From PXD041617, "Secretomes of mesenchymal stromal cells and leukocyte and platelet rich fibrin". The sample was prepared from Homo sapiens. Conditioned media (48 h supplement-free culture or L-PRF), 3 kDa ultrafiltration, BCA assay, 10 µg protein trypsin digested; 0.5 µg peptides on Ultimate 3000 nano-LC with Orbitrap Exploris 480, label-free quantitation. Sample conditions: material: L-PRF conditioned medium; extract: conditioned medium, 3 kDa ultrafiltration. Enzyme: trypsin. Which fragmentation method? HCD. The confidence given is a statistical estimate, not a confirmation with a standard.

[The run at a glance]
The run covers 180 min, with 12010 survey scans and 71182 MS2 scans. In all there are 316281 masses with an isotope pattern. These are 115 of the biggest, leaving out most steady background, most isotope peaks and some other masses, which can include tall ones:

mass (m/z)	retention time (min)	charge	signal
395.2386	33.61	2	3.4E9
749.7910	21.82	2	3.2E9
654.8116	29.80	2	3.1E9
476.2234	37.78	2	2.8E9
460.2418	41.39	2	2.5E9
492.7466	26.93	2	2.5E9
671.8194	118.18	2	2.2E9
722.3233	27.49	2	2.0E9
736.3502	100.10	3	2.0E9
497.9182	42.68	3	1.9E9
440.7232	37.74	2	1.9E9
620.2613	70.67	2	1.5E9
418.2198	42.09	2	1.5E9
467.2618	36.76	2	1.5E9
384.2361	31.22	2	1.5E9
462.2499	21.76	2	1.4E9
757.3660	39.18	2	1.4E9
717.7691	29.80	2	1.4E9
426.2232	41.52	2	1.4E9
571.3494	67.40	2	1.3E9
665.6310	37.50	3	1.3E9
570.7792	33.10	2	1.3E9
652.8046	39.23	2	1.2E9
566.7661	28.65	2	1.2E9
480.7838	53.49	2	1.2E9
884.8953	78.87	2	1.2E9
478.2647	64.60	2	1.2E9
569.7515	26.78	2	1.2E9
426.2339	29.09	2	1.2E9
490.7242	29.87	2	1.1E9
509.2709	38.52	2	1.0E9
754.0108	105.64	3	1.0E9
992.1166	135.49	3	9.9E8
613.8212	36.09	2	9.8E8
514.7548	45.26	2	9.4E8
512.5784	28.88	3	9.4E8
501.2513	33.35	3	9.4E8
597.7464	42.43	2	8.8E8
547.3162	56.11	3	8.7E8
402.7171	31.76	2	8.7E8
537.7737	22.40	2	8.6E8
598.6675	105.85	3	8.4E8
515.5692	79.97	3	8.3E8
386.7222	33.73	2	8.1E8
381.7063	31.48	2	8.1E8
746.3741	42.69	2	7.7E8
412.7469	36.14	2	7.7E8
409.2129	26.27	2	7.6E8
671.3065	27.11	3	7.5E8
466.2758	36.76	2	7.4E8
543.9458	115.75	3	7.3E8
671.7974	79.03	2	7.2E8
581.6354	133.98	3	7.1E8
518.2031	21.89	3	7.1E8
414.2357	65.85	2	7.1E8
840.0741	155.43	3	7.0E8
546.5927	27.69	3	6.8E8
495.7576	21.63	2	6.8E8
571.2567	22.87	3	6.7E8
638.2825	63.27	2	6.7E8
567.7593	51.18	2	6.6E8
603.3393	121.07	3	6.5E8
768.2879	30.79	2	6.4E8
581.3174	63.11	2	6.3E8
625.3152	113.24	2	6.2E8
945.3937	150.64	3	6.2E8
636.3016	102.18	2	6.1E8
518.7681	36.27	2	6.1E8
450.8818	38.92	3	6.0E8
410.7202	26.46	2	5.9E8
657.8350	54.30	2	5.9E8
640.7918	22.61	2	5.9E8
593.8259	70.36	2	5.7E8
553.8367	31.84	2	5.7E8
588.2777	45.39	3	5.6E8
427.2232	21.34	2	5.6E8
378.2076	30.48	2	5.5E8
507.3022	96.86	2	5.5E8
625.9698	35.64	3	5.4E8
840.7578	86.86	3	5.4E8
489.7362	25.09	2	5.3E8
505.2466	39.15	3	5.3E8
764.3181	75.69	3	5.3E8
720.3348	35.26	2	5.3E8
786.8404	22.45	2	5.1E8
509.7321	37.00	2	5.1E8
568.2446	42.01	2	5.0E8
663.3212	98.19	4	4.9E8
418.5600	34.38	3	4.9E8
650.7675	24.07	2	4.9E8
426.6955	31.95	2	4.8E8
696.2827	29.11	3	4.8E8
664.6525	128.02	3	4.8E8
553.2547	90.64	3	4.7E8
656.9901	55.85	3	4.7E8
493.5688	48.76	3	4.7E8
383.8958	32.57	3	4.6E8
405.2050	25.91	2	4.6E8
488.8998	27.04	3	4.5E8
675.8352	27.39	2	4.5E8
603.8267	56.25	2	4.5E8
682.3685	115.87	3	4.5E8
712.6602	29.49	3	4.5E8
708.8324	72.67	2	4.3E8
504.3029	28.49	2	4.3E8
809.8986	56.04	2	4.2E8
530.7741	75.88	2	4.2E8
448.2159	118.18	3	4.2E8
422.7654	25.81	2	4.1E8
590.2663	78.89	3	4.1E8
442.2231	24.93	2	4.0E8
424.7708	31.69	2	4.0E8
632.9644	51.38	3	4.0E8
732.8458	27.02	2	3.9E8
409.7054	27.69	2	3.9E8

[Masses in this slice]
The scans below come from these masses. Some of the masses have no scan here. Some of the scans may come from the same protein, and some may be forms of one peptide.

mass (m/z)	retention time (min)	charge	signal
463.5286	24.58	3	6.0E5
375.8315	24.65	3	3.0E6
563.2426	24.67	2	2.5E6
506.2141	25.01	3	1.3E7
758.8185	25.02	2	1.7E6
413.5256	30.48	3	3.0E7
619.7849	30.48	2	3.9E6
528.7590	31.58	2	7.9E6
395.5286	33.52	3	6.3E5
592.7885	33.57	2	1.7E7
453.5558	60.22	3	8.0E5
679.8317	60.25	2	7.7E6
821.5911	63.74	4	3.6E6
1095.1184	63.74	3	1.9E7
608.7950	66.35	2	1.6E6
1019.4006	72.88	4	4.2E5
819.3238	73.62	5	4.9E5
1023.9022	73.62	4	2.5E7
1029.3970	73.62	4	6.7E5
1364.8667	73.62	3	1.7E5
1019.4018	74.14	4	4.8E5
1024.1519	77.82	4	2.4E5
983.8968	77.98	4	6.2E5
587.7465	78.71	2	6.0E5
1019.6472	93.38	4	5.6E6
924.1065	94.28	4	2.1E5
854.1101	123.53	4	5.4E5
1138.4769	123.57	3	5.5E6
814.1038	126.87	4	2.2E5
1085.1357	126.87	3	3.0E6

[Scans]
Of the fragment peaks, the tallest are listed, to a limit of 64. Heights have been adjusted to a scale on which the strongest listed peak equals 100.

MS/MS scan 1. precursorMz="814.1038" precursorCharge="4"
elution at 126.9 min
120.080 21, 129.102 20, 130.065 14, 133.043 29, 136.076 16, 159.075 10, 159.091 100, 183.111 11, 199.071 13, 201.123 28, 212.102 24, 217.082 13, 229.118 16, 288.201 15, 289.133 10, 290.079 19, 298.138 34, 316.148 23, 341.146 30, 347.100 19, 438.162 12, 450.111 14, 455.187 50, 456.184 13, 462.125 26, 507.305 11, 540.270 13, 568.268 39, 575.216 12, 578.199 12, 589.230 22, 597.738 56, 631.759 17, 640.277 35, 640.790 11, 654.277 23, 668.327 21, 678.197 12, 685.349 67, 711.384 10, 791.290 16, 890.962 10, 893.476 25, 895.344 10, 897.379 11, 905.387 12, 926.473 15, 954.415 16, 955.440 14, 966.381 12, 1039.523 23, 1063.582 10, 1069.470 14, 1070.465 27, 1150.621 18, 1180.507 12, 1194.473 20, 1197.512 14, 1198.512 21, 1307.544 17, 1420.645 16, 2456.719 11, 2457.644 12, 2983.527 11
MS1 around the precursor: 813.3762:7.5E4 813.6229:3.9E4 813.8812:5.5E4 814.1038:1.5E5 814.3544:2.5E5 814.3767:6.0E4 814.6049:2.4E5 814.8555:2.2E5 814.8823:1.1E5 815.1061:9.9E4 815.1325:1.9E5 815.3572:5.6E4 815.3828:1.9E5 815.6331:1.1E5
ID: C[+57.0215]EC[+57.0215]KPGYAGNGIIC[+57.0215]GEDTDLDGWPNENLV
Confidence in the match: 90%
Peak identities: 685.349 (y6); 290.079 (b2); 450.111 (b3); 578.199 (b4); 895.344 (b7); 966.381 (b8); 1194.473 (b11); 597.738 (b11^2+); 1307.544 (b12); 654.277 (b12^2+); 1420.645 (b13); 668.327 (y6-NH3); 589.230 (b11-NH3^2+); 133.043 (a1); 341.146 (int(PNE)); 347.100 (int(C[+57.0215]GE)); 455.187 (int(PNEN)); 456.184 (int(DGWP)); 462.125 (int(C[+57.0215]GED)); 568.268 (int(PNENL)); 136.076 (immonium Y); 159.091 (immonium W)

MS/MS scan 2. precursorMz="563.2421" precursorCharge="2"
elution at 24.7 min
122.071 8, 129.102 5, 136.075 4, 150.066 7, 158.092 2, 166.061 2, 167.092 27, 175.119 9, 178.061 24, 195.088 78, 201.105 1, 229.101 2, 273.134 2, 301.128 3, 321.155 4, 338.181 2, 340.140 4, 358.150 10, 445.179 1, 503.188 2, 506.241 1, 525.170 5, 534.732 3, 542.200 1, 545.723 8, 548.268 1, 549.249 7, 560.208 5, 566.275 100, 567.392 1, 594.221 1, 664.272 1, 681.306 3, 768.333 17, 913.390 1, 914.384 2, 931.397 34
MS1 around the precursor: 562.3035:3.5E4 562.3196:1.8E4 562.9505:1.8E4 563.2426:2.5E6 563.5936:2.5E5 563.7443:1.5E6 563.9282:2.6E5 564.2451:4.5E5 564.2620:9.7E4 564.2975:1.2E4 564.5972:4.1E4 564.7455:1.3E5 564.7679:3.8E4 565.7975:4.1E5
ID: GHYSDPMYR
Confidence in the match: 99%
Peak identities: 175.119 (y1); 338.181 (y2); 566.275 (y4); 681.306 (y5); 768.333 (y6); 931.397 (y7); 534.732 (y8^2+); 195.088 (b2); 358.150 (b3); 445.179 (b4); 560.208 (b5); 158.092 (y1-NH3); 321.155 (y2-NH3); 548.268 (y4-H2O); 549.249 (y4-NH3); 664.272 (y5-NH3); 913.390 (y7-H2O); 340.140 (b3-H2O); 542.200 (b5-H2O); 167.092 (a2); 201.105 (int(PM-CO)); 229.101 (int(PM)); 273.134 (int(HY-CO)); 301.128 (int(HY)); 503.188 (int(HYSD)); 136.075 (immonium Y)

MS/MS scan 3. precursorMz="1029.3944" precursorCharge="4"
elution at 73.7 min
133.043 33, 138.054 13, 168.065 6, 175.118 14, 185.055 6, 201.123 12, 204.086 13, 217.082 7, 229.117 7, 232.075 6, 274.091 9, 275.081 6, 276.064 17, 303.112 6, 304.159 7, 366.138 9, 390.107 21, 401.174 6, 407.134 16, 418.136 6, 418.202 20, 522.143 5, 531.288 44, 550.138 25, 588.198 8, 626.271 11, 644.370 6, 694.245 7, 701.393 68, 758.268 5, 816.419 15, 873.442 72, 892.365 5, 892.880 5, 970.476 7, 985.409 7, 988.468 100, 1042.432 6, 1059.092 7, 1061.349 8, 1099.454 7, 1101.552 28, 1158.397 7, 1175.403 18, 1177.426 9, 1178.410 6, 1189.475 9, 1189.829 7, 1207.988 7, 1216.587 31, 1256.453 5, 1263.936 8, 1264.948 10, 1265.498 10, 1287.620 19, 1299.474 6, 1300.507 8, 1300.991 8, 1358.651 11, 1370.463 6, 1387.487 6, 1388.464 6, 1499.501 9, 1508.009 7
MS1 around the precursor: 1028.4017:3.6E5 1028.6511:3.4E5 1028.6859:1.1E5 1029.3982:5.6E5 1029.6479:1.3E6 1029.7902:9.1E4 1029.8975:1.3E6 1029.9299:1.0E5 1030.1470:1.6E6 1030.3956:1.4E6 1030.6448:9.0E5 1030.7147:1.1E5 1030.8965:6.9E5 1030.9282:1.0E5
ID: C[+57.0215]DNC[+57.0215]PYNHNPDQADTDNNGEGDAC[+57.0215]AADIDGDGILNER and a sodium ion in place of a proton (+21.982 Da), position not fixed by the fragments
Confidence in the match: 90%
Peak identities: 175.118 (y1); 304.159 (y2); 418.202 (y3); 531.288 (y4); 644.370 (y5); 701.393 (y6); 816.419 (y7); 873.442 (y8); 988.468 (y9); 1101.552 (y10); 1216.587 (y11); 1287.620 (y12); 1358.651 (y13); 985.409 (y19^2+); 1042.432 (y20^2+); 1099.454 (y21^2+); 276.064 (b2); 390.107 (b3); 550.138 (b4); 1061.349 (b8); 1175.403 (b9); 588.198 (b9^2+); 1387.487 (b11); 694.245 (b11^2+); 758.268 (b12^2+); 401.174 (y3-NH3); 1370.463 (b11-NH3); 133.043 (a1); 522.143 (a4); 201.123 (int(DI-CO)); 217.082 (int(DT)); 229.117 (int(DI)); 232.075 (int(AC[+57.0215])); 275.081 (int(NC[+57.0215])); 303.112 (int(AC[+57.0215]A)); 418.136 (int(C[+57.0215]AAD)); 626.271 (int(PYNHN))

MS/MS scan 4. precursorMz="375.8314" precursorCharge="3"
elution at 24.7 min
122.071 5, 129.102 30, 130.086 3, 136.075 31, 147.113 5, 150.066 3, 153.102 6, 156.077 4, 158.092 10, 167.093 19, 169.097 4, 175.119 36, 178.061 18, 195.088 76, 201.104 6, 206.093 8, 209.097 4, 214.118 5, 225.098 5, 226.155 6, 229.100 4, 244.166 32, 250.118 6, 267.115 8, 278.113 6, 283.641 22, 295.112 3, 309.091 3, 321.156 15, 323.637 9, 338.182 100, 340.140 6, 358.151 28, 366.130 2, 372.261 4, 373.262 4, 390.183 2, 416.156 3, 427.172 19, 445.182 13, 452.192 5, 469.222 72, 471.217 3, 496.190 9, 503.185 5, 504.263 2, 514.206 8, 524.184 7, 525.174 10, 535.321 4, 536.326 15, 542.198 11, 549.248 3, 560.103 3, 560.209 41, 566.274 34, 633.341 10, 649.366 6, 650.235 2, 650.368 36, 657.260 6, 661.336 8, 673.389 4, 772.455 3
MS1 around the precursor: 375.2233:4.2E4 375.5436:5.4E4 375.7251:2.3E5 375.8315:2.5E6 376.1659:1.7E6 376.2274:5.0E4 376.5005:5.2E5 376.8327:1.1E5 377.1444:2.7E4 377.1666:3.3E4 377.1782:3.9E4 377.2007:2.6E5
Same neutral mass as scan 2, at another charge and at about the same time. Shared peaks include that scan's b2, b3, b4, b5, y1, y2 and y4.
ID: GHYSDPMYR
Confidence in the match: 99%
Peak identities: 175.119 (y1); 338.182 (y2); 469.222 (y3); 566.274 (y4); 283.641 (y4^2+); 195.088 (b2); 358.151 (b3); 445.182 (b4); 560.209 (b5); 657.260 (b6); 158.092 (y1-NH3); 321.156 (y2-NH3); 452.192 (y3-NH3); 549.248 (y4-NH3); 340.140 (b3-H2O); 427.172 (b4-H2O); 542.198 (b5-H2O); 167.093 (a2); 201.104 (int(PM-CO)); 229.100 (int(PM)); 267.115 (int(MY-CO)); 295.112 (int(MY)); 366.130 (int(YSD)); 503.185 (int(HYSD)); 136.075 (immonium Y)

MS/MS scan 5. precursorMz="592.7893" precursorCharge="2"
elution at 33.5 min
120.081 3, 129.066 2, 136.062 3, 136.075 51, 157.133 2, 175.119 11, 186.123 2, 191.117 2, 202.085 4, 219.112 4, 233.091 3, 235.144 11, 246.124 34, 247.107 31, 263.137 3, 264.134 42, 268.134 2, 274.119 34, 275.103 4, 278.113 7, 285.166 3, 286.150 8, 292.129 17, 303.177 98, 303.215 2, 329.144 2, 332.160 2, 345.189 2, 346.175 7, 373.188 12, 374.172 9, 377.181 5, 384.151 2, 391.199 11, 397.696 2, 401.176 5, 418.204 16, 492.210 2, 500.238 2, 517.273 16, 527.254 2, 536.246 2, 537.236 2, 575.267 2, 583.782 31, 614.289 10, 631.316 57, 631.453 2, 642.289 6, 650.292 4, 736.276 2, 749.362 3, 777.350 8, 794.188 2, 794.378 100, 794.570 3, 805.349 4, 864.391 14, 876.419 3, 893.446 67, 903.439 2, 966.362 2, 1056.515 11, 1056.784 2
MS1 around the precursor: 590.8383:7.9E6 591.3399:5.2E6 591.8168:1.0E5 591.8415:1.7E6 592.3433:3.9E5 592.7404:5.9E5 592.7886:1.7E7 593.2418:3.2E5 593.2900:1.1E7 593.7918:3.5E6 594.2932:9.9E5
ID: QYVYNVDQR
Confidence in the match: 99%
Peak identities: 175.119 (y1); 303.177 (y2); 418.204 (y3); 517.273 (y4); 631.316 (y5); 794.378 (y6); 397.696 (y6^2+); 893.446 (y7); 1056.515 (y8); 292.129 (b2); 391.199 (b3); 285.166 (y2-H2O); 286.150 (y2-NH3); 401.176 (y3-NH3); 614.289 (y5-NH3); 777.350 (y6-NH3); 876.419 (y7-NH3); 274.119 (b2-H2O); 275.103 (b2-NH3); 373.188 (b3-H2O); 374.172 (b3-NH3); 536.246 (b4-H2O); 537.236 (b4-NH3); 650.292 (b5-H2O); 749.362 (b6-H2O); 864.391 (b7-H2O); 264.134 (a2); 583.782 (precursor-H2O^2+); 235.144 (int(YV-CO)); 263.137 (int(YV)); 278.113 (int(YN)); 329.144 (int(NVD)); 377.181 (int(VYN)); 492.210 (int(YNVD)); 136.075 (immonium Y)

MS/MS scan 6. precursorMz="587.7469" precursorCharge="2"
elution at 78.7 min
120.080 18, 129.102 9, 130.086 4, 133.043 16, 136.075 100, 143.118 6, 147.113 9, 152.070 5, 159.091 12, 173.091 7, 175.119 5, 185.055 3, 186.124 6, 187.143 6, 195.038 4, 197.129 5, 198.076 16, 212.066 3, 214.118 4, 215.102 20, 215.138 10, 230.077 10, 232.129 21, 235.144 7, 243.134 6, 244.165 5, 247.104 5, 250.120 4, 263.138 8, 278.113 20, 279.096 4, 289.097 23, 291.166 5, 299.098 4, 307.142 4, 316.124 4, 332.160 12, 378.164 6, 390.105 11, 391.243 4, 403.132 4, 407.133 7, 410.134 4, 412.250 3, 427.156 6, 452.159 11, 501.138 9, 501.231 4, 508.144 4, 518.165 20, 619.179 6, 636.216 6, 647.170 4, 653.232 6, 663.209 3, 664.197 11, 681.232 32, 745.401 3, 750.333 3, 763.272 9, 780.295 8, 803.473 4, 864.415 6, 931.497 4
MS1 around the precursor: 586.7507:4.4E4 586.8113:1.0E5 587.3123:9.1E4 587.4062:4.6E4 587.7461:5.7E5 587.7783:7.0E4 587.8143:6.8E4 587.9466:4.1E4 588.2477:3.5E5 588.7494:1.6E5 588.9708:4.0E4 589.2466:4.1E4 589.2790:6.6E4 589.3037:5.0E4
ID: DNC[+57.0215]QYVYNV
Confidence in the match: 99%
Peak identities: 232.129 (y2); 230.077 (b2); 390.105 (b3); 518.165 (b4); 681.232 (b5); 780.295 (b6); 214.118 (y2-H2O); 215.102 (y2-NH3); 378.164 (y3-NH3); 212.066 (b2-H2O); 501.138 (b4-NH3); 663.209 (b5-H2O); 664.197 (b5-NH3); 763.272 (b6-NH3); 653.232 (a5); 235.144 (int(YV-CO)); 250.120 (int(YN-CO)); 263.138 (int(YV)); 278.113 (int(YN)); 289.097 (int(C[+57.0215]Q)); 452.159 (int(C[+57.0215]QY)); 133.043 (immonium C(cam)); 136.075 (immonium Y)

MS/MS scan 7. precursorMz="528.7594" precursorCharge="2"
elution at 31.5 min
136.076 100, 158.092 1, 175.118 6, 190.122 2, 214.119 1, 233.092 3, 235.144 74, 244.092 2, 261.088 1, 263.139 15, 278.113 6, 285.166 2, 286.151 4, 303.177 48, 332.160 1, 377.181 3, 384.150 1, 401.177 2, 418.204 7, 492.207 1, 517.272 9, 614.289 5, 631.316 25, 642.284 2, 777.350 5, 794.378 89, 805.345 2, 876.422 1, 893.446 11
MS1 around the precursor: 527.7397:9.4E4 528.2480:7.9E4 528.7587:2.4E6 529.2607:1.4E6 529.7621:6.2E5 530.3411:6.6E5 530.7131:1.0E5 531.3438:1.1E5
Compared with scan 5, the neutral mass is about 128.06 Da lighter. The peaks in common include that scan's y1, y2, y3, y4, y5, y6 and y7. Shifted by that mass: scan 5's b3 to 263.139 (b2 here).
ID: YVYNVDQR
Confidence in the match: 99%
Peak identities: 175.118 (y1); 303.177 (y2); 418.204 (y3); 517.272 (y4); 631.316 (y5); 794.378 (y6); 893.446 (y7); 263.139 (b2); 158.092 (y1-NH3); 285.166 (y2-H2O); 286.151 (y2-NH3); 401.177 (y3-NH3); 614.289 (y5-NH3); 777.350 (y6-NH3); 876.422 (y7-NH3); 235.144 (a2); 214.119 (int(NV)); 244.092 (int(DQ)); 278.113 (int(YN)); 377.181 (int(VYN)); 492.207 (int(YNVD)); 136.076 (immonium Y)

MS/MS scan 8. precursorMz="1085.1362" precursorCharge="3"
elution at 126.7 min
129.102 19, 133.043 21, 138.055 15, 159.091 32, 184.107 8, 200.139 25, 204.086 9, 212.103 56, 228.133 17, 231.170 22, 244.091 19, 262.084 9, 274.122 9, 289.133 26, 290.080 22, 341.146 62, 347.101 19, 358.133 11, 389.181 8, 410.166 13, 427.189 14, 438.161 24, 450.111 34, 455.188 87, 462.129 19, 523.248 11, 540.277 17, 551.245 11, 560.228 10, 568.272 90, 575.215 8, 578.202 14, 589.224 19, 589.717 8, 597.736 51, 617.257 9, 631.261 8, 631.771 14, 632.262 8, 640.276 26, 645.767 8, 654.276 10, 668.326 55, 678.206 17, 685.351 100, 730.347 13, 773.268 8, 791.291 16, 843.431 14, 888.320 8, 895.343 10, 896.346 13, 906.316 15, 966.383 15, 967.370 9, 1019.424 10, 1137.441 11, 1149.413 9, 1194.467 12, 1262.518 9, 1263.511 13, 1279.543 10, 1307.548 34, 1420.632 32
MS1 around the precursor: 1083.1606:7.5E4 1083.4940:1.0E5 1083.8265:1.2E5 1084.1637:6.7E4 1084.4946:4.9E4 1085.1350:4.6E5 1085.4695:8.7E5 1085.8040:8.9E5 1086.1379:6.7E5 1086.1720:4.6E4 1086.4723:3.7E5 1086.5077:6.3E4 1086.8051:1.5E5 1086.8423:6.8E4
The same neutral mass as scan 1, at another charge and at about the same time. The peaks in common include that scan's b7, b8, b11, b11^2+, b12, b12^2+, b13 and y6.
ID: C[+57.0215]EC[+57.0215]KPGYAGNGIIC[+57.0215]GEDTDLDGWPNENLV
Confidence in the match: 90%
Peak identities: 231.170 (y2); 685.351 (y6); 290.080 (b2); 450.111 (b3); 578.202 (b4); 895.343 (b7); 966.383 (b8); 1137.441 (b10); 1194.467 (b11); 597.736 (b11^2+); 1307.548 (b12); 654.276 (b12^2+); 1420.632 (b13); 668.326 (y6-NH3); 358.133 (b6-NH3^2+); 589.224 (b11-NH3^2+); 645.767 (b12-NH3^2+); 133.043 (a1); 262.084 (a2); 341.146 (int(PNE)); 347.101 (int(C[+57.0215]GE)); 389.181 (int(PGYA)); 455.188 (int(PNEN)); 462.129 (int(C[+57.0215]GED)); 568.272 (int(PNENL)); 159.091 (immonium W)

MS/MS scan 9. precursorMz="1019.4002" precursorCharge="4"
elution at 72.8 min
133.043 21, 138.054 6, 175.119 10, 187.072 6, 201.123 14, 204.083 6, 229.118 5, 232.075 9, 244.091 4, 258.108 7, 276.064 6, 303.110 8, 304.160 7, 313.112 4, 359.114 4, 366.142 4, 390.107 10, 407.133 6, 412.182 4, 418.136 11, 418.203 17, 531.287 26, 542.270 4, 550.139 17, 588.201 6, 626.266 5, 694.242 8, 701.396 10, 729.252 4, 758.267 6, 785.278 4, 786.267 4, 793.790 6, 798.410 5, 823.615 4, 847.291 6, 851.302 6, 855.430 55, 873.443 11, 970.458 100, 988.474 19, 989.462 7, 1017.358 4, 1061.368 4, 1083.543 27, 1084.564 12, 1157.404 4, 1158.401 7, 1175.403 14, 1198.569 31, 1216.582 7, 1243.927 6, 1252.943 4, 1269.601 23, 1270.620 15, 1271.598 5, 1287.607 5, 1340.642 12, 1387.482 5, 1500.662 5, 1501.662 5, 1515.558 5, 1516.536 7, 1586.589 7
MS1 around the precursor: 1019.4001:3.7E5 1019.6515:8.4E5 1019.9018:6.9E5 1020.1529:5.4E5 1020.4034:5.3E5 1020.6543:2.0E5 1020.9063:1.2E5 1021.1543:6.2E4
ID: no reliable match

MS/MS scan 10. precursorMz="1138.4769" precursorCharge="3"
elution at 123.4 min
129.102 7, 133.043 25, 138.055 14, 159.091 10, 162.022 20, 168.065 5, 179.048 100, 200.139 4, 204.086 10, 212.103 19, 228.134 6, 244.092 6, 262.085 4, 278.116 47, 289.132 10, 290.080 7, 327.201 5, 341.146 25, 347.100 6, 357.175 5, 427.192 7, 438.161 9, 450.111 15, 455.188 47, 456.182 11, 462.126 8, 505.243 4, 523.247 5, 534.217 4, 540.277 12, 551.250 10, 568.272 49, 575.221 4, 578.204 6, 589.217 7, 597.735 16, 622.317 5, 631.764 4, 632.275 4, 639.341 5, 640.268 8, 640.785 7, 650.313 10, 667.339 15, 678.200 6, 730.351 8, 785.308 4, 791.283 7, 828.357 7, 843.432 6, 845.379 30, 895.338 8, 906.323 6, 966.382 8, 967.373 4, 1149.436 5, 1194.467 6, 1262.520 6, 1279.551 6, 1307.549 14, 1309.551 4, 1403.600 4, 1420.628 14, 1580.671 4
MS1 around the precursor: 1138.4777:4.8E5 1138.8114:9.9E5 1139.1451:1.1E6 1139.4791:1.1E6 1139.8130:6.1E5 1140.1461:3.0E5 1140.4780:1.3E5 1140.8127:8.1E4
Compared with scan 8, this peptide measures about 160.02 Da heavier. Shared peaks include that scan's b3, b4, b7, b8, b11, b11^2+, b12 and b13. Shifted by that mass: scan 8's y6 to 845.379 (y7 here).
ID: C[+57.0215]EC[+57.0215]KPGYAGNGIIC[+57.0215]GEDTDLDGWPNENLVC[+57.0215]
Confidence in the match: 90%
Peak identities: 179.048 (y1); 278.116 (y2); 505.243 (y4); 845.379 (y7); 290.080 (b2); 450.111 (b3); 578.204 (b4); 895.338 (b7); 966.382 (b8); 1194.467 (b11); 597.735 (b11^2+); 1307.549 (b12); 1420.628 (b13); 1580.671 (b14); 828.357 (y7-NH3); 589.217 (b11-NH3^2+); 1403.600 (b13-NH3); 133.043 (a1); 262.085 (a2); 1279.551 (a12); 200.139 (int(NL-CO)); 212.103 (int(PN)); 228.134 (int(NL)); 244.092 (int(NE)); 289.132 (int(C[+57.0215]K)); 327.201 (int(NLV)); 341.146 (int(PNE)); 347.100 (int(C[+57.0215]GE)); 357.175 (int(ENL)); 455.188 (int(PNEN)); 462.126 (int(C[+57.0215]GED)); 568.272 (int(PNENL)); 667.339 (int(PNENLV)); 159.091 (immonium W)

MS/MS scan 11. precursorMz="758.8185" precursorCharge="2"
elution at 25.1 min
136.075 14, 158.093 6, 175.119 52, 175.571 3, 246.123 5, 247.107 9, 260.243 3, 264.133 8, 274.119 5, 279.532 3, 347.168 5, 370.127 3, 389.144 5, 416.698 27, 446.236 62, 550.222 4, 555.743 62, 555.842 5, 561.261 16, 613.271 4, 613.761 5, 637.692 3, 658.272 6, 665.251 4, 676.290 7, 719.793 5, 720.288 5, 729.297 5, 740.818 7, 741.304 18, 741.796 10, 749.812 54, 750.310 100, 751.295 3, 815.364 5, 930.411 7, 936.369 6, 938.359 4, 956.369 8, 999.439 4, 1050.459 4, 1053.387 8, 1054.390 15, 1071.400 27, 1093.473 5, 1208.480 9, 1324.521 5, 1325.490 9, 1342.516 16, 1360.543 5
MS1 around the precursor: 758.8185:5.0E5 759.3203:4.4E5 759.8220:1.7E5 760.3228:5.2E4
ID: QYDYDRDDVGDR
Confidence in the match: 99%
Peak identities: 175.119 (y1); 347.168 (y3); 446.236 (y4); 561.261 (y5); 676.290 (y6); 416.698 (y7^2+); 555.743 (y9^2+); 956.369 (b7); 1071.400 (b8); 1342.516 (b11); 158.093 (y1-NH3); 658.272 (y6-H2O); 815.364 (y7-NH3); 1208.480 (y10-NH3); 274.119 (b2-H2O); 389.144 (b3-H2O); 938.359 (b7-H2O); 1053.387 (b8-H2O); 1325.490 (b11-NH3); 264.133 (a2); 749.812 (precursor-H2O^2+); 750.310 (precursor-NH3^2+); 550.222 (int(DYDR)); 136.075 (immonium Y)

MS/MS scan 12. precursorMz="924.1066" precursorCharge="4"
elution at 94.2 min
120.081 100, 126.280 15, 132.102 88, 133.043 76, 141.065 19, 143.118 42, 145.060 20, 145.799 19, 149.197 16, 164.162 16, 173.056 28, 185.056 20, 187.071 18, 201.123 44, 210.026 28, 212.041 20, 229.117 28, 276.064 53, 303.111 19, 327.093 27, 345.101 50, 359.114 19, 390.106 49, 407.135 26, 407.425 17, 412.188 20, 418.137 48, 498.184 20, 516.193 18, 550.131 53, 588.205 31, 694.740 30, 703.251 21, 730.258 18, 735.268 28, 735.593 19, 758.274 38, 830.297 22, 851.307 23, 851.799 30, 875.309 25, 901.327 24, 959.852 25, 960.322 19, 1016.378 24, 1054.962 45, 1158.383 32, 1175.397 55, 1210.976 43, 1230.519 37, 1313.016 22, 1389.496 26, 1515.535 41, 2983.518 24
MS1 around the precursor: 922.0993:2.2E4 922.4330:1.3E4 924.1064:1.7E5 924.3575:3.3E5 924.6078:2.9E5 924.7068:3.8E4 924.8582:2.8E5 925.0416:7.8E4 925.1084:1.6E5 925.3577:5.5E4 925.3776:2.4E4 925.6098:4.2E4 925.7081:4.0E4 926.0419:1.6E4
Compared with scan 3, this peptide measures about 421.15 Da lighter. The peaks in common include scan 3's b2, b3, b4, b9, b9^2+ and b12^2+.
ID: C[+57.0215]DNC[+57.0215]PYNHNPDQADTDNNGEGDAC[+57.0215]AADIDGDGIL
Confidence in the match: 60%
Peak identities: 132.102 (y1); 276.064 (b2); 390.106 (b3); 550.131 (b4); 1175.397 (b9); 588.205 (b9^2+); 1515.535 (b12); 758.274 (b12^2+); 851.307 (b14^2+); 1016.378 (b17^2+); 1158.383 (b9-NH3); 133.043 (a1); 303.111 (int(AC[+57.0215]A)); 345.101 (int(DGDG)); 418.137 (int(DAC[+57.0215]A))

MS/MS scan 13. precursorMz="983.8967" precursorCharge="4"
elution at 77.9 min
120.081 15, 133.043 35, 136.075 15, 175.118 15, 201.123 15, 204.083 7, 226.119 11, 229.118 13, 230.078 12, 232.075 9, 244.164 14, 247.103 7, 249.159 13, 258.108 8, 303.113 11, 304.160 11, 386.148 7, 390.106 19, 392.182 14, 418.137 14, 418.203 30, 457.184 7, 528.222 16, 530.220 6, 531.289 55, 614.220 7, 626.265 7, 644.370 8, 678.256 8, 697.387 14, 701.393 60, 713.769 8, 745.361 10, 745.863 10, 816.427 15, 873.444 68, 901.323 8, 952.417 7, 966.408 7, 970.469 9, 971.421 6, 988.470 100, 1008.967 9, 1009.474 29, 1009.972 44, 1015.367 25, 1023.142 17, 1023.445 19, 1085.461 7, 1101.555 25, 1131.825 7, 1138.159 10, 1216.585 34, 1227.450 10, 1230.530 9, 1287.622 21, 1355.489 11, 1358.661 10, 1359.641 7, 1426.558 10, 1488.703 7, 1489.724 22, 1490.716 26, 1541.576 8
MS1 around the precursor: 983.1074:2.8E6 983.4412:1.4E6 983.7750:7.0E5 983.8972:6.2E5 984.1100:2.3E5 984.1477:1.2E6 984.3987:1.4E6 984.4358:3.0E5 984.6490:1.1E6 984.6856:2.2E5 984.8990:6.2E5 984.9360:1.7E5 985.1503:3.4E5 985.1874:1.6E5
Against scan 3, the neutral mass is about 181.99 Da lighter. Shared peaks include that scan's y6, y7, y8, y9, y10, y11, y12 and y13.
ID: DNC[+57.0215]PYNHNPDQADTDNNGEGDAC[+57.0215]AADIDGDGILNER
Confidence in the match: 99%
Peak identities: 175.118 (y1); 304.160 (y2); 418.203 (y3); 531.289 (y4); 644.370 (y5); 701.393 (y6); 816.427 (y7); 873.444 (y8); 988.470 (y9); 1101.555 (y10); 1216.585 (y11); 1287.622 (y12); 1358.661 (y13); 230.078 (b2); 390.106 (b3); 901.323 (b7); 1015.367 (b8); 1227.450 (b10); 614.220 (b10^2+); 1355.489 (b11); 678.256 (b11^2+); 1426.558 (b12); 713.769 (b12^2+); 1541.576 (b13); 970.469 (y9-H2O); 201.123 (int(DI-CO)); 229.118 (int(DI)); 232.075 (int(AC[+57.0215])); 258.108 (int(AAD)); 303.113 (int(AC[+57.0215]A)); 418.137 (int(DAC[+57.0215]A)); 626.265 (int(PYNHN)); 133.043 (immonium C(cam)); 136.075 (immonium Y)

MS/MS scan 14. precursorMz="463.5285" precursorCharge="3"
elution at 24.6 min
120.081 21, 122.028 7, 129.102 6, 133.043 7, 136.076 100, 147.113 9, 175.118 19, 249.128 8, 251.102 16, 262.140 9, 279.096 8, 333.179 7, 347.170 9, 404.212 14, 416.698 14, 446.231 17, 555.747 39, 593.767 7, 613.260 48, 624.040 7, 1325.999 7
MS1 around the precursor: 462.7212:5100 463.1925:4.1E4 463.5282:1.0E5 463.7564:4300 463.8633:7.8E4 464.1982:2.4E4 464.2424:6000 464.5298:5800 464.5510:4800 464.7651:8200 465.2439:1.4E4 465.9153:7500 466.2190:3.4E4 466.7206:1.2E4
Relative to scan 11, the neutral mass is about 128.06 Da lighter. The peaks in common include that scan's y1, y3, y4, y7^2+ and y9^2+.
ID: YDYDRDDVGDR
Confidence in the match: 99%
Peak identities: 175.118 (y1); 347.170 (y3); 446.231 (y4); 416.698 (y7^2+); 555.747 (y9^2+); 613.260 (y10^2+); 279.096 (b2); 251.102 (a2); 136.076 (immonium Y)

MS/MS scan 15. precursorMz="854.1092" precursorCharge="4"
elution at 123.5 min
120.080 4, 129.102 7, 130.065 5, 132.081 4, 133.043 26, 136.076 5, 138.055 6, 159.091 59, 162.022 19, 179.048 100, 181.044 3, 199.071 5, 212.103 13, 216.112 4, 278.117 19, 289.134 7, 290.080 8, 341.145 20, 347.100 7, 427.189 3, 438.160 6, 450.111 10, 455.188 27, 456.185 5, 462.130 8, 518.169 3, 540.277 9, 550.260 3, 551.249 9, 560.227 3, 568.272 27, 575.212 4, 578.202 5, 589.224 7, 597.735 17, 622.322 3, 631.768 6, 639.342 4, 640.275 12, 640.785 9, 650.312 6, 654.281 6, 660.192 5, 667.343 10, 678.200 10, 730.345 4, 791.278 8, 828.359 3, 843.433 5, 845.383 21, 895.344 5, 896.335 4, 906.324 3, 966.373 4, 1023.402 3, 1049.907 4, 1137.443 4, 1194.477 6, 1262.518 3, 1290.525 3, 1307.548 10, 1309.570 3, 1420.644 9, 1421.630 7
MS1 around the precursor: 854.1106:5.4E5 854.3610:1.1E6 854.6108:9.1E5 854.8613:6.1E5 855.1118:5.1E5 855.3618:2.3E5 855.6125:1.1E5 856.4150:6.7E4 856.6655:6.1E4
Same neutral mass as scan 10, in a different charge state and at about the same time. Recurring here: scan 10's b8, b11, b11^2+, b12, b13, y1, y2 and y7.
ID: C[+57.0215]EC[+57.0215]KPGYAGNGIIC[+57.0215]GEDTDLDGWPNENLVC[+57.0215]
Confidence in the match: 90%
Peak identities: 179.048 (y1); 278.117 (y2); 845.383 (y7); 290.080 (b2); 450.111 (b3); 578.202 (b4); 895.344 (b7); 966.373 (b8); 1023.402 (b9); 1137.443 (b10); 1194.477 (b11); 597.735 (b11^2+); 1307.548 (b12); 654.281 (b12^2+); 1420.644 (b13); 828.359 (y7-NH3); 560.227 (b10-H2O^2+); 589.224 (b11-NH3^2+); 1290.525 (b12-NH3); 133.043 (a1); 212.103 (int(PN)); 289.134 (int(C[+57.0215]K)); 341.145 (int(PNE)); 347.100 (int(C[+57.0215]GE)); 455.188 (int(PNEN)); 456.185 (int(DGWP)); 462.130 (int(C[+57.0215]GED)); 568.272 (int(PNENL)); 667.343 (int(PNENLV)); 136.076 (immonium Y); 159.091 (immonium W)

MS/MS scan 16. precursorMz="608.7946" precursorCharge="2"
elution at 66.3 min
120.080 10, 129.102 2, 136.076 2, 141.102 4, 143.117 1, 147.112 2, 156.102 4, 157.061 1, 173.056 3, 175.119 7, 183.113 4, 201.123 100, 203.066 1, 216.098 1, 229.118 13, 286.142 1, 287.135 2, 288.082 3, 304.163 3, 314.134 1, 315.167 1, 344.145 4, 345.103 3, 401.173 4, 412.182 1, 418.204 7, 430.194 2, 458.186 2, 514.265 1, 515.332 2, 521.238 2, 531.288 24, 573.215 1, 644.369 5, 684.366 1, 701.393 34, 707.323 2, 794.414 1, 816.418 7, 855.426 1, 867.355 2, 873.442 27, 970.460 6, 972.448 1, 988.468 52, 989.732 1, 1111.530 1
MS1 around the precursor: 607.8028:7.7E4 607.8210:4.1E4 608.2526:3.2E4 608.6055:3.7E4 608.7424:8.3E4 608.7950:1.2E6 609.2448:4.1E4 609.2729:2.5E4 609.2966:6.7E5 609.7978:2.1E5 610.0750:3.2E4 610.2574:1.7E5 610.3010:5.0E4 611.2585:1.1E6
Compared with scan 13, the neutral mass is about 2715.98 Da lighter. Recurring here: scan 13's y2, y3, y4, y5, y6, y7, y8 and y9.
ID: DIDGDGILNER
Confidence in the match: 99%
Peak identities: 175.119 (y1); 304.163 (y2); 418.204 (y3); 531.288 (y4); 644.369 (y5); 701.393 (y6); 816.418 (y7); 873.442 (y8); 988.468 (y9); 229.118 (b2); 344.145 (b3); 573.215 (b6); 287.135 (y2-NH3); 514.265 (y4-NH3); 684.366 (y6-NH3); 855.426 (y8-H2O); 970.460 (y9-H2O); 201.123 (a2); 173.056 (int(DG)); 286.142 (int(IDG)); 288.082 (int(DGD)); 345.103 (int(DGDG))

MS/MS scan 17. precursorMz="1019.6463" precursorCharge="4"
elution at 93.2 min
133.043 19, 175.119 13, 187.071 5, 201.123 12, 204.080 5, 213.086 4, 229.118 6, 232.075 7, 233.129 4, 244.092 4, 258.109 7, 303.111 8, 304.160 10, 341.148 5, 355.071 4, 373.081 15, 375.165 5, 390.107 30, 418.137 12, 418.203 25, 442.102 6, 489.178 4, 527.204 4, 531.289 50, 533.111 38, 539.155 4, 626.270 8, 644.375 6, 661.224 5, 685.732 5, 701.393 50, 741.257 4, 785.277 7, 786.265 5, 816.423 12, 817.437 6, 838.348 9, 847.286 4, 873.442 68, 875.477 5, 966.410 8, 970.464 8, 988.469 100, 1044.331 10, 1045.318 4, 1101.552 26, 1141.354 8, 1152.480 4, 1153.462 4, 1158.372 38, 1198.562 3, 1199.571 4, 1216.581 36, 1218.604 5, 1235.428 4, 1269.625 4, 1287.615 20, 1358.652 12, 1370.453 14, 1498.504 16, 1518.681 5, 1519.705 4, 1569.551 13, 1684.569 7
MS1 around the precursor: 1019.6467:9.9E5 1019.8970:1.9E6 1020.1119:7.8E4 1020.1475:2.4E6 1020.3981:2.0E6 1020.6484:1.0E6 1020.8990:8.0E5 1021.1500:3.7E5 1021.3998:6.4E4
Compared with scan 3, the neutral mass is about 38.99 Da lighter. Recurring here: that scan's y6, y7, y8, y9, y10, y11, y12 and y13.
ID: C[+39.9949]DNC[+57.0215]PYNHNPDQADTDNNGEGDAC[+57.0215]AADIDGDGILNER
Confidence in the match: 70%
Peak identities: 175.119 (y1); 304.160 (y2); 418.203 (y3); 531.289 (y4); 644.375 (y5); 701.393 (y6); 816.423 (y7); 873.442 (y8); 988.469 (y9); 1101.552 (y10); 1216.581 (y11); 1287.615 (y12); 1358.652 (y13); 1518.681 (y14); 373.081 (b3); 533.111 (b4); 1044.331 (b8); 1158.372 (b9); 1370.453 (b11); 685.732 (b11^2+); 1498.504 (b12); 1569.551 (b13); 785.277 (b13^2+); 1684.569 (b14); 970.464 (y9-H2O); 1198.562 (y11-H2O); 355.071 (b3-H2O); 1141.354 (b9-NH3); 187.071 (int(AD)); 201.123 (int(DI-CO)); 204.080 (int(AC[+57.0215]-CO)); 213.086 (int(PD)); 229.118 (int(DI)); 232.075 (int(AC[+57.0215])); 244.092 (int(DQ)); 258.109 (int(AAD)); 303.111 (int(AC[+57.0215]A)); 375.165 (int(PYN)); 390.107 (int(DNC[+57.0215])); 418.137 (int(DAC[+57.0215]A)); 626.270 (int(PYNHN)); 133.043 (immonium C(cam)); 1199.571 (y11-H2O M+1)

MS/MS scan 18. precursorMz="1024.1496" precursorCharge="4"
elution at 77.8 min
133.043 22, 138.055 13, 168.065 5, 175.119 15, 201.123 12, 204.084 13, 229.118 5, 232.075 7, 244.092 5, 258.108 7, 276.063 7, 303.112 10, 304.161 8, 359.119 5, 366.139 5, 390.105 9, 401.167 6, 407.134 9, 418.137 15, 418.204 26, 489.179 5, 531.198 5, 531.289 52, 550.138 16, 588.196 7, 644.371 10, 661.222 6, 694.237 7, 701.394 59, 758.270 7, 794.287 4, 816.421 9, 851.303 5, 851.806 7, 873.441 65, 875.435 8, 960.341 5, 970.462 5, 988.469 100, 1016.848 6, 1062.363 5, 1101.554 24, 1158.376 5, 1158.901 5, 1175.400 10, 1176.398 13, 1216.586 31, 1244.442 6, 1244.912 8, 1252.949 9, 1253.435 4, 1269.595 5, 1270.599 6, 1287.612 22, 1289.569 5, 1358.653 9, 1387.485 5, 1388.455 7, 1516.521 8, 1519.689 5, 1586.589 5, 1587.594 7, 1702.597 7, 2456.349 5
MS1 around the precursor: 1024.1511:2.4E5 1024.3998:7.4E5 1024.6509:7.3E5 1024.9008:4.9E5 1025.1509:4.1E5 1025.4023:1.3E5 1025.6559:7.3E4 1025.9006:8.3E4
Against scan 3, this peptide measures about 20.98 Da lighter. Shared peaks include that scan's y6, y7, y8, y9, y10, y11, y12 and y13.
ID: C[+57.0215]DNC[+57.0215]PYNHNPDQADTDNN[+0.9840]GEGDAC[+57.0215]AADIDGDGILNER
Confidence in the match: 55%
Alternative assignments: C[+57.0215]DNC[+57.0215]PYNHNPDQADTDN[+0.9840]NGEGDAC[+57.0215]AADIDGDGILNER 20%; C[+57.0215]DNC[+57.0215]PYNHNPDQ[+0.9840]ADTDNNGEGDAC[+57.0215]AADIDGDGILNER 15%
The fragments leave the site open.
Peak identities, assuming the first: 175.119 (y1); 304.161 (y2); 418.204 (y3); 531.289 (y4); 644.371 (y5); 701.394 (y6); 816.421 (y7); 873.441 (y8); 988.469 (y9); 1101.554 (y10); 1216.586 (y11); 1287.612 (y12); 1358.653 (y13); 276.063 (b2); 390.105 (b3); 550.138 (b4); 1175.400 (b9); 588.196 (b9^2+); 1387.485 (b11); 694.237 (b11^2+); 758.270 (b12^2+); 1586.589 (b13); 851.303 (b14^2+); 970.462 (y9-H2O); 1269.595 (y12-H2O); 1270.599 (y12-NH3); 1158.376 (b9-NH3); 133.043 (a1); 201.123 (int(DI-CO)); 229.118 (int(DI)); 232.075 (int(AC[+57.0215])); 244.092 (int(DQ)); 258.108 (int(AAD)); 303.112 (int(AC[+57.0215]A)); 359.119 (int(N[+0.9840]GEG)); 401.167 (int(DIDG)); 418.137 (int(DAC[+57.0215]A)); 851.806 (b14^2+ M+1); 1176.398 (b9 M+1); 1587.594 (b13 M+1)

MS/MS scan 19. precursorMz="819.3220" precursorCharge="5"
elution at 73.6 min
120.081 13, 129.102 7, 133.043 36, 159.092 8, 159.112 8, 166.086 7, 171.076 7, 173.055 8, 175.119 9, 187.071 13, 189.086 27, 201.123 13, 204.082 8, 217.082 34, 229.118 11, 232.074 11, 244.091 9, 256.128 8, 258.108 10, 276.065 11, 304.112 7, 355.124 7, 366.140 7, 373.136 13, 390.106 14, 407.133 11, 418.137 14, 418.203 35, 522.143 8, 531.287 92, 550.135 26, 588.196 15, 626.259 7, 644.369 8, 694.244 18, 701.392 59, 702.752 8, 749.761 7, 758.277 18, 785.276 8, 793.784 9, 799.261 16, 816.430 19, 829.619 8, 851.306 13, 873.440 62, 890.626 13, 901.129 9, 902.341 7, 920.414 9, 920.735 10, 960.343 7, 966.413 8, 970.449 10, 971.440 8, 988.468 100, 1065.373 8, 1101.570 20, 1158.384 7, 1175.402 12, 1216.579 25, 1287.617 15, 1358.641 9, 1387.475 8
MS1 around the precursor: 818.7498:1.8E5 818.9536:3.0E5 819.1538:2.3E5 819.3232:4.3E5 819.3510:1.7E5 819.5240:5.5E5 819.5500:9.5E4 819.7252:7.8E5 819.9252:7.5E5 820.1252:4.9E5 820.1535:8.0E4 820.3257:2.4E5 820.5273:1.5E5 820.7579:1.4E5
Against scan 3, this peptide measures about 21.97 Da lighter. Shared peaks include that scan's y5, y6, y7, y8, y9, y11, y12 and y13.
ID: C[+57.0215]DNC[+57.0215]PYNHNPDQADTDNNGEGDAC[+57.0215]AADIDGDGILNER
Confidence in the match: 99%
Peak identities: 175.119 (y1); 418.203 (y3); 531.287 (y4); 644.369 (y5); 701.392 (y6); 816.430 (y7); 873.440 (y8); 988.468 (y9); 1216.579 (y11); 1287.617 (y12); 1358.641 (y13); 276.065 (b2); 390.106 (b3); 550.135 (b4); 1175.402 (b9); 588.196 (b9^2+); 1387.475 (b11); 694.244 (b11^2+); 758.277 (b12^2+); 793.784 (b13^2+); 851.306 (b14^2+); 970.449 (y9-H2O); 971.440 (y9-NH3); 1158.384 (b9-NH3); 749.761 (b12-NH3^2+); 785.276 (b13-NH3^2+); 133.043 (a1); 522.143 (a4); 173.055 (int(GD)); 187.071 (int(AD)); 189.086 (int(DT-CO)); 201.123 (int(DI-CO)); 217.082 (int(DT)); 229.118 (int(DI)); 232.074 (int(AC[+57.0215])); 244.091 (int(DQ)); 258.108 (int(AAD)); 373.136 (int(EGDA)); 418.137 (int(DAC[+57.0215]A))

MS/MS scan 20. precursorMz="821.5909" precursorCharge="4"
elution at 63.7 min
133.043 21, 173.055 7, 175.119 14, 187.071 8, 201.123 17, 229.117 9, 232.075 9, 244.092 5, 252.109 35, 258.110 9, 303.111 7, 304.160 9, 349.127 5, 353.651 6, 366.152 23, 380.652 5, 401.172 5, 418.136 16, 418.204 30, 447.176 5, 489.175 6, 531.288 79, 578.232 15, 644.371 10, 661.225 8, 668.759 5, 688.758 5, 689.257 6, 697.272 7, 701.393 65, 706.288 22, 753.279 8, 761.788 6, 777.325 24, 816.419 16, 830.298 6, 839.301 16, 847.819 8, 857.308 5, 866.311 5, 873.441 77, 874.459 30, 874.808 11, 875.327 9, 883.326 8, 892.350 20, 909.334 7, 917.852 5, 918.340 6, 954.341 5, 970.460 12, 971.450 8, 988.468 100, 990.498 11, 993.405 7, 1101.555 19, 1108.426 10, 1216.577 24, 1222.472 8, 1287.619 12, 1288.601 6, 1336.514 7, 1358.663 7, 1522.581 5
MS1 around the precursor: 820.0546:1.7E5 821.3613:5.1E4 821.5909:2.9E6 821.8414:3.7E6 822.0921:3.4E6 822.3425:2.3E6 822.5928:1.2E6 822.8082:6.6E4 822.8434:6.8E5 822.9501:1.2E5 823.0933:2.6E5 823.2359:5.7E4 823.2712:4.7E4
Compared with scan 13, this peptide measures about 649.22 Da lighter. Recurring here: scan 13's y6, y7, y8, y9, y10, y11, y12 and y13. Moved by the same mass, divided by the ion's charge: scan 13's b8 to 366.152 (b3 here), b10 to 578.232 (b5 here), b11^2+ to 353.651 (b6^2+ here), b12 to 777.325 (b7 here), b13 to 892.350 (b8 here).
ID: NHNPDQADTDNNGEGDAC[+57.0215]AADIDGDGILNER
Confidence in the match: 99%
Peak identities: 175.119 (y1); 304.160 (y2); 418.204 (y3); 531.288 (y4); 644.371 (y5); 701.393 (y6); 816.419 (y7); 873.441 (y8); 988.468 (y9); 1101.555 (y10); 1216.577 (y11); 1287.619 (y12); 1358.663 (y13); 252.109 (b2); 366.152 (b3); 578.232 (b5); 706.288 (b6); 353.651 (b6^2+); 777.325 (b7); 892.350 (b8); 993.405 (b9); 1108.426 (b10); 1222.472 (b11); 1336.514 (b12); 668.759 (b12^2+); 697.272 (b13^2+); 1522.581 (b14); 761.788 (b14^2+); 847.819 (b16^2+); 883.326 (b17^2+); 970.460 (y9-H2O); 971.450 (y9-NH3); 349.127 (b3-NH3); 689.257 (b6-NH3); 380.652 (b7-NH3^2+); 875.327 (b8-NH3); 688.758 (b13-NH3^2+); 753.279 (b14-NH3^2+); 839.301 (b16-NH3^2+); 954.341 (b18-H2O^2+); 173.055 (int(GD)); 187.071 (int(AD)); 201.123 (int(DI-CO)); 229.117 (int(DI)); 232.075 (int(AC[+57.0215])); 244.092 (int(DQ)); 258.110 (int(AAD)); 303.111 (int(AC[+57.0215]A)); 418.136 (int(DAC[+57.0215]A)); 133.043 (immonium C(cam))

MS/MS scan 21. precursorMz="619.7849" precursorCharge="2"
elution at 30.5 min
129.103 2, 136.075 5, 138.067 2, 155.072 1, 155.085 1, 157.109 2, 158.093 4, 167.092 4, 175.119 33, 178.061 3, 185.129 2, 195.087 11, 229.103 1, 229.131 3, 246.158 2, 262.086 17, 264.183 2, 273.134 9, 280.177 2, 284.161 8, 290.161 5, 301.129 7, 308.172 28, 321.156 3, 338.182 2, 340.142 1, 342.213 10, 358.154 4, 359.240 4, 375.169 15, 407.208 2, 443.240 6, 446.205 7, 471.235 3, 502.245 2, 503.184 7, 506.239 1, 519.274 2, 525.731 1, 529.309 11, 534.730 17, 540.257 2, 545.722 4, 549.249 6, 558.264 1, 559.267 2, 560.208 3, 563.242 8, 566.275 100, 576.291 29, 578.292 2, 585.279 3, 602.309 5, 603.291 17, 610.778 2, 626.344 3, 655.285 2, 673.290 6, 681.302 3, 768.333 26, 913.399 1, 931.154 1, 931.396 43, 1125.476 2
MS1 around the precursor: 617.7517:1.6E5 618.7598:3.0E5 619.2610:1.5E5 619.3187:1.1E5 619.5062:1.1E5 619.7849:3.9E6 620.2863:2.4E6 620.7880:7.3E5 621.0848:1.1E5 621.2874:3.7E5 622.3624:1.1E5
Against scan 4, the neutral mass is about 113.08 Da heavier. Recurring here: scan 4's y1, y2 and y4. Moved by the same mass: scan 4's b2 to 308.172 (b3 here), b3 to 471.235 (b4 here), b4 to 558.264 (b5 here), b5 to 673.290 (b6 here).
ID: LGHYSDPMYR
Confidence in the match: 99%
Peak identities: 175.119 (y1); 338.182 (y2); 566.275 (y4); 681.302 (y5); 768.333 (y6); 931.396 (y7); 534.730 (y8^2+); 1125.476 (y9); 563.242 (y9^2+); 308.172 (b3); 471.235 (b4); 558.264 (b5); 673.290 (b6); 157.109 (y1-H2O); 158.093 (y1-NH3); 321.156 (y2-NH3); 549.249 (y4-NH3); 525.731 (y8-H2O^2+); 290.161 (b3-H2O); 540.257 (b5-H2O); 655.285 (b6-H2O); 280.177 (a3); 443.240 (a4); 610.778 (precursor-H2O^2+); 167.092 (int(GH-CO)); 195.087 (int(GH)); 273.134 (int(HY-CO)); 301.129 (int(HY)); 503.184 (int(HYSD)); 136.075 (immonium Y)

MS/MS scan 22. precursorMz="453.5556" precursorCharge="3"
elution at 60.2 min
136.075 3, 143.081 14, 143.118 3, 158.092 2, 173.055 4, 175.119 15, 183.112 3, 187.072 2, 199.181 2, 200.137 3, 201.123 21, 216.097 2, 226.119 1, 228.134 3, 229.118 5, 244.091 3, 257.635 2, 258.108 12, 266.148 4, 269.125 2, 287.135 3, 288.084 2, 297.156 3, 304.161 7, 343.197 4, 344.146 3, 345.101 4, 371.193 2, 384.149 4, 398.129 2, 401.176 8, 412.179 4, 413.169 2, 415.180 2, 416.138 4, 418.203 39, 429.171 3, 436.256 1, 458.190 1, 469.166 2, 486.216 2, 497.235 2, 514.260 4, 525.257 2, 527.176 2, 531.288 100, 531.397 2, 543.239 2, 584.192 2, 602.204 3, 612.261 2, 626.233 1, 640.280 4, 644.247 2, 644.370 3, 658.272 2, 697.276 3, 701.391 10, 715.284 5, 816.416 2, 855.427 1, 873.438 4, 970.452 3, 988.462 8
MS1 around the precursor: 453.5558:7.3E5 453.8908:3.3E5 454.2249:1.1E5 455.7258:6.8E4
Compared with scan 16, this peptide measures about 142.07 Da heavier. The peaks in common include scan 16's y2, y3, y4, y5, y6, y7, y8 and y9. Shifted by that mass: that scan's b2 to 371.193 (b4 here), b3 to 486.216 (b5 here), b6 to 715.284 (b8 here).
ID: AADIDGDGILNER
Confidence in the match: 99%
Peak identities: 175.119 (y1); 304.161 (y2); 418.203 (y3); 531.288 (y4); 266.148 (y4^2+); 644.370 (y5); 701.391 (y6); 816.416 (y7); 873.438 (y8); 988.462 (y9); 143.081 (b2); 258.108 (b3); 371.193 (b4); 486.216 (b5); 543.239 (b6); 658.272 (b7); 715.284 (b8); 158.092 (y1-NH3); 287.135 (y2-NH3); 401.176 (y3-NH3); 514.260 (y4-NH3); 257.635 (y4-NH3^2+); 855.427 (y8-H2O); 970.452 (y9-H2O); 697.276 (b8-H2O); 343.197 (a4); 173.055 (int(DG)); 187.072 (int(AD)); 200.137 (int(LN-CO)); 201.123 (int(DI-CO)); 216.097 (int(NE-CO)); 228.134 (int(LN)); 229.118 (int(DI)); 244.091 (int(NE)); 288.084 (int(DGD)); 344.146 (int(DID)); 345.101 (int(DGDG)); 415.180 (int(ADID))

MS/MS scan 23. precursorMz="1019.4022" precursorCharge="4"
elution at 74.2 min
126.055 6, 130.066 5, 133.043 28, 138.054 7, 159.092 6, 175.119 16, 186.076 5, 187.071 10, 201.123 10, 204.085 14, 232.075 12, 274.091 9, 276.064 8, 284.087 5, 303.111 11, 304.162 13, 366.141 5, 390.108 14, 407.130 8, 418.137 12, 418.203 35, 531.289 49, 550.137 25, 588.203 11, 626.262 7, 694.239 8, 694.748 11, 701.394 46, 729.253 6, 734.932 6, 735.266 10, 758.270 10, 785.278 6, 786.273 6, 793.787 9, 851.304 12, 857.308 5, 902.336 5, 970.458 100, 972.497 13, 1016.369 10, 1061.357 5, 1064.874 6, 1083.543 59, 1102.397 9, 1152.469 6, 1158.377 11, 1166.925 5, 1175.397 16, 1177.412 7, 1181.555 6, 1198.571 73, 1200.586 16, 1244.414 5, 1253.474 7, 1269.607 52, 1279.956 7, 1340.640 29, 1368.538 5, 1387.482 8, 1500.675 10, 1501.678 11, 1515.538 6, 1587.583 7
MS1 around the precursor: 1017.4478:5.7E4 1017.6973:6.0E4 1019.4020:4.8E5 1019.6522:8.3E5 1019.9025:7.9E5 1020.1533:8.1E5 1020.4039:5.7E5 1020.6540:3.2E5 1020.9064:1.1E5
ID: C[+57.0215]DNC[+57.0215]PYNHNPDQADTDNNGEGDAC[+57.0215]AADID[-18.0106]GDGILNER
Confidence in the match: 45%
Alternative assignments: C[+57.0215]DNC[+57.0215]PYNHNPDQADTDNNGEGDAC[+57.0215]AADIDGD[-18.0106]GILNER 45%
The fragments leave the site open.
Peak identities, assuming the first: 175.119 (y1); 304.162 (y2); 418.203 (y3); 531.289 (y4); 701.394 (y6); 970.458 (y9); 1083.543 (y10); 1198.571 (y11); 1269.607 (y12); 1340.640 (y13); 1500.675 (y14); 276.064 (b2); 390.108 (b3); 550.137 (b4); 1061.357 (b8); 1175.397 (b9); 588.203 (b9^2+); 1387.482 (b11); 694.239 (b11^2+); 1515.538 (b12); 758.270 (b12^2+); 793.787 (b13^2+); 851.304 (b14^2+); 1016.369 (b17^2+); 1158.377 (b9-NH3); 785.278 (b13-NH3^2+); 1064.874 (b18-NH3^2+); 133.043 (a1); 187.071 (int(AD)); 232.075 (int(AC[+57.0215])); 303.111 (int(AC[+57.0215]A)); 418.137 (int(DAC[+57.0215]A)); 1501.678 (y14 M+1)

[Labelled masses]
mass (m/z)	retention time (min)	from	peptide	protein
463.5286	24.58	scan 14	YDYDRDDVGDR	THBS1
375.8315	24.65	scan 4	GHYSDPMYR	THBS1
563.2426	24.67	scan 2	GHYSDPMYR	THBS1
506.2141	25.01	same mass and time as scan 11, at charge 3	QYDYDRDDVGDR	THBS1
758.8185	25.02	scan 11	QYDYDRDDVGDR	THBS1
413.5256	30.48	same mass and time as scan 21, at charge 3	LGHYSDPMYR	THBS1
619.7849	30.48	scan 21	LGHYSDPMYR	THBS1
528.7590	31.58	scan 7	YVYNVDQR	THBS1
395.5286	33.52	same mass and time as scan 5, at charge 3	QYVYNVDQR	THBS1
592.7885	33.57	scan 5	QYVYNVDQR	THBS1
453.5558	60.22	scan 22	AADIDGDGILNER	THBS1
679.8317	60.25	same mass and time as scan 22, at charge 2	AADIDGDGILNER	THBS1
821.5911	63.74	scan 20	NHNPDQADTDNNGEGDAC[+57.0215]AADIDGDGILNER	THBS1
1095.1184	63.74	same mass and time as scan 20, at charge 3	NHNPDQADTDNNGEGDAC[+57.0215]AADIDGDGILNER	THBS1
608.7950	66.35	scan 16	DIDGDGILNER	THBS1
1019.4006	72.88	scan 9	unlabelled	-
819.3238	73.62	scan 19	C[+57.0215]DNC[+57.0215]PYNHNPDQADTDNNGEGDAC[+57.0215]AADIDGDGILNER	THBS1
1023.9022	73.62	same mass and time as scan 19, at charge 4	C[+57.0215]DNC[+57.0215]PYNHNPDQADTDNNGEGDAC[+57.0215]AADIDGDGILNER	THBS1
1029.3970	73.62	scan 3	C[+57.0215]DNC[+57.0215]PYNHNPDQADTDNNGEGDAC[+57.0215]AADIDGDGILNER with a sodium ion in place of a proton (+21.982 Da) (unlocalised)	THBS1
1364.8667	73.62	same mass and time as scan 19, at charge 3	C[+57.0215]DNC[+57.0215]PYNHNPDQADTDNNGEGDAC[+57.0215]AADIDGDGILNER	THBS1
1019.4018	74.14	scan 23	C[+57.0215]DNC[+57.0215]PYNHNPDQADTDNNGEGDAC[+57.0215]AADID[-18.0106]GDGILNER (site uncertain)	THBS1
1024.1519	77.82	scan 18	C[+57.0215]DNC[+57.0215]PYNHNPDQADTDNN[+0.9840]GEGDAC[+57.0215]AADIDGDGILNER (site uncertain)	THBS1
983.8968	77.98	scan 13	DNC[+57.0215]PYNHNPDQADTDNNGEGDAC[+57.0215]AADIDGDGILNER	THBS1
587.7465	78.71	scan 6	DNC[+57.0215]QYVYNV	THBS1
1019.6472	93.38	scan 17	C[+39.9949]DNC[+57.0215]PYNHNPDQADTDNNGEGDAC[+57.0215]AADIDGDGILNER (uncertain)	THBS1, if the peptide is right
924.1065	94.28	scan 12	C[+57.0215]DNC[+57.0215]PYNHNPDQADTDNNGEGDAC[+57.0215]AADIDGDGIL (uncertain)	THBS1, if the peptide is right
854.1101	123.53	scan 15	C[+57.0215]EC[+57.0215]KPGYAGNGIIC[+57.0215]GEDTDLDGWPNENLVC[+57.0215]	THBS1
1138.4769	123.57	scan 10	C[+57.0215]EC[+57.0215]KPGYAGNGIIC[+57.0215]GEDTDLDGWPNENLVC[+57.0215]	THBS1
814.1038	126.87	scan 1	C[+57.0215]EC[+57.0215]KPGYAGNGIIC[+57.0215]GEDTDLDGWPNENLV	THBS1
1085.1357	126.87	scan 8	C[+57.0215]EC[+57.0215]KPGYAGNGIIC[+57.0215]GEDTDLDGWPNENLV	THBS1

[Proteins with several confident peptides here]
- Scans 1, 2, 3, 4, 5, 6, 7, 8, 10, 11, 13, 14, 15, 16, 18, 19, 20, 21, 22 and 23: 14 peptides of Thrombospondin-1 (THBS1, P07996). These scans cover residues 666-705 and 762-822 of its 1170 residues. Scans 12 and 17 may belong here too.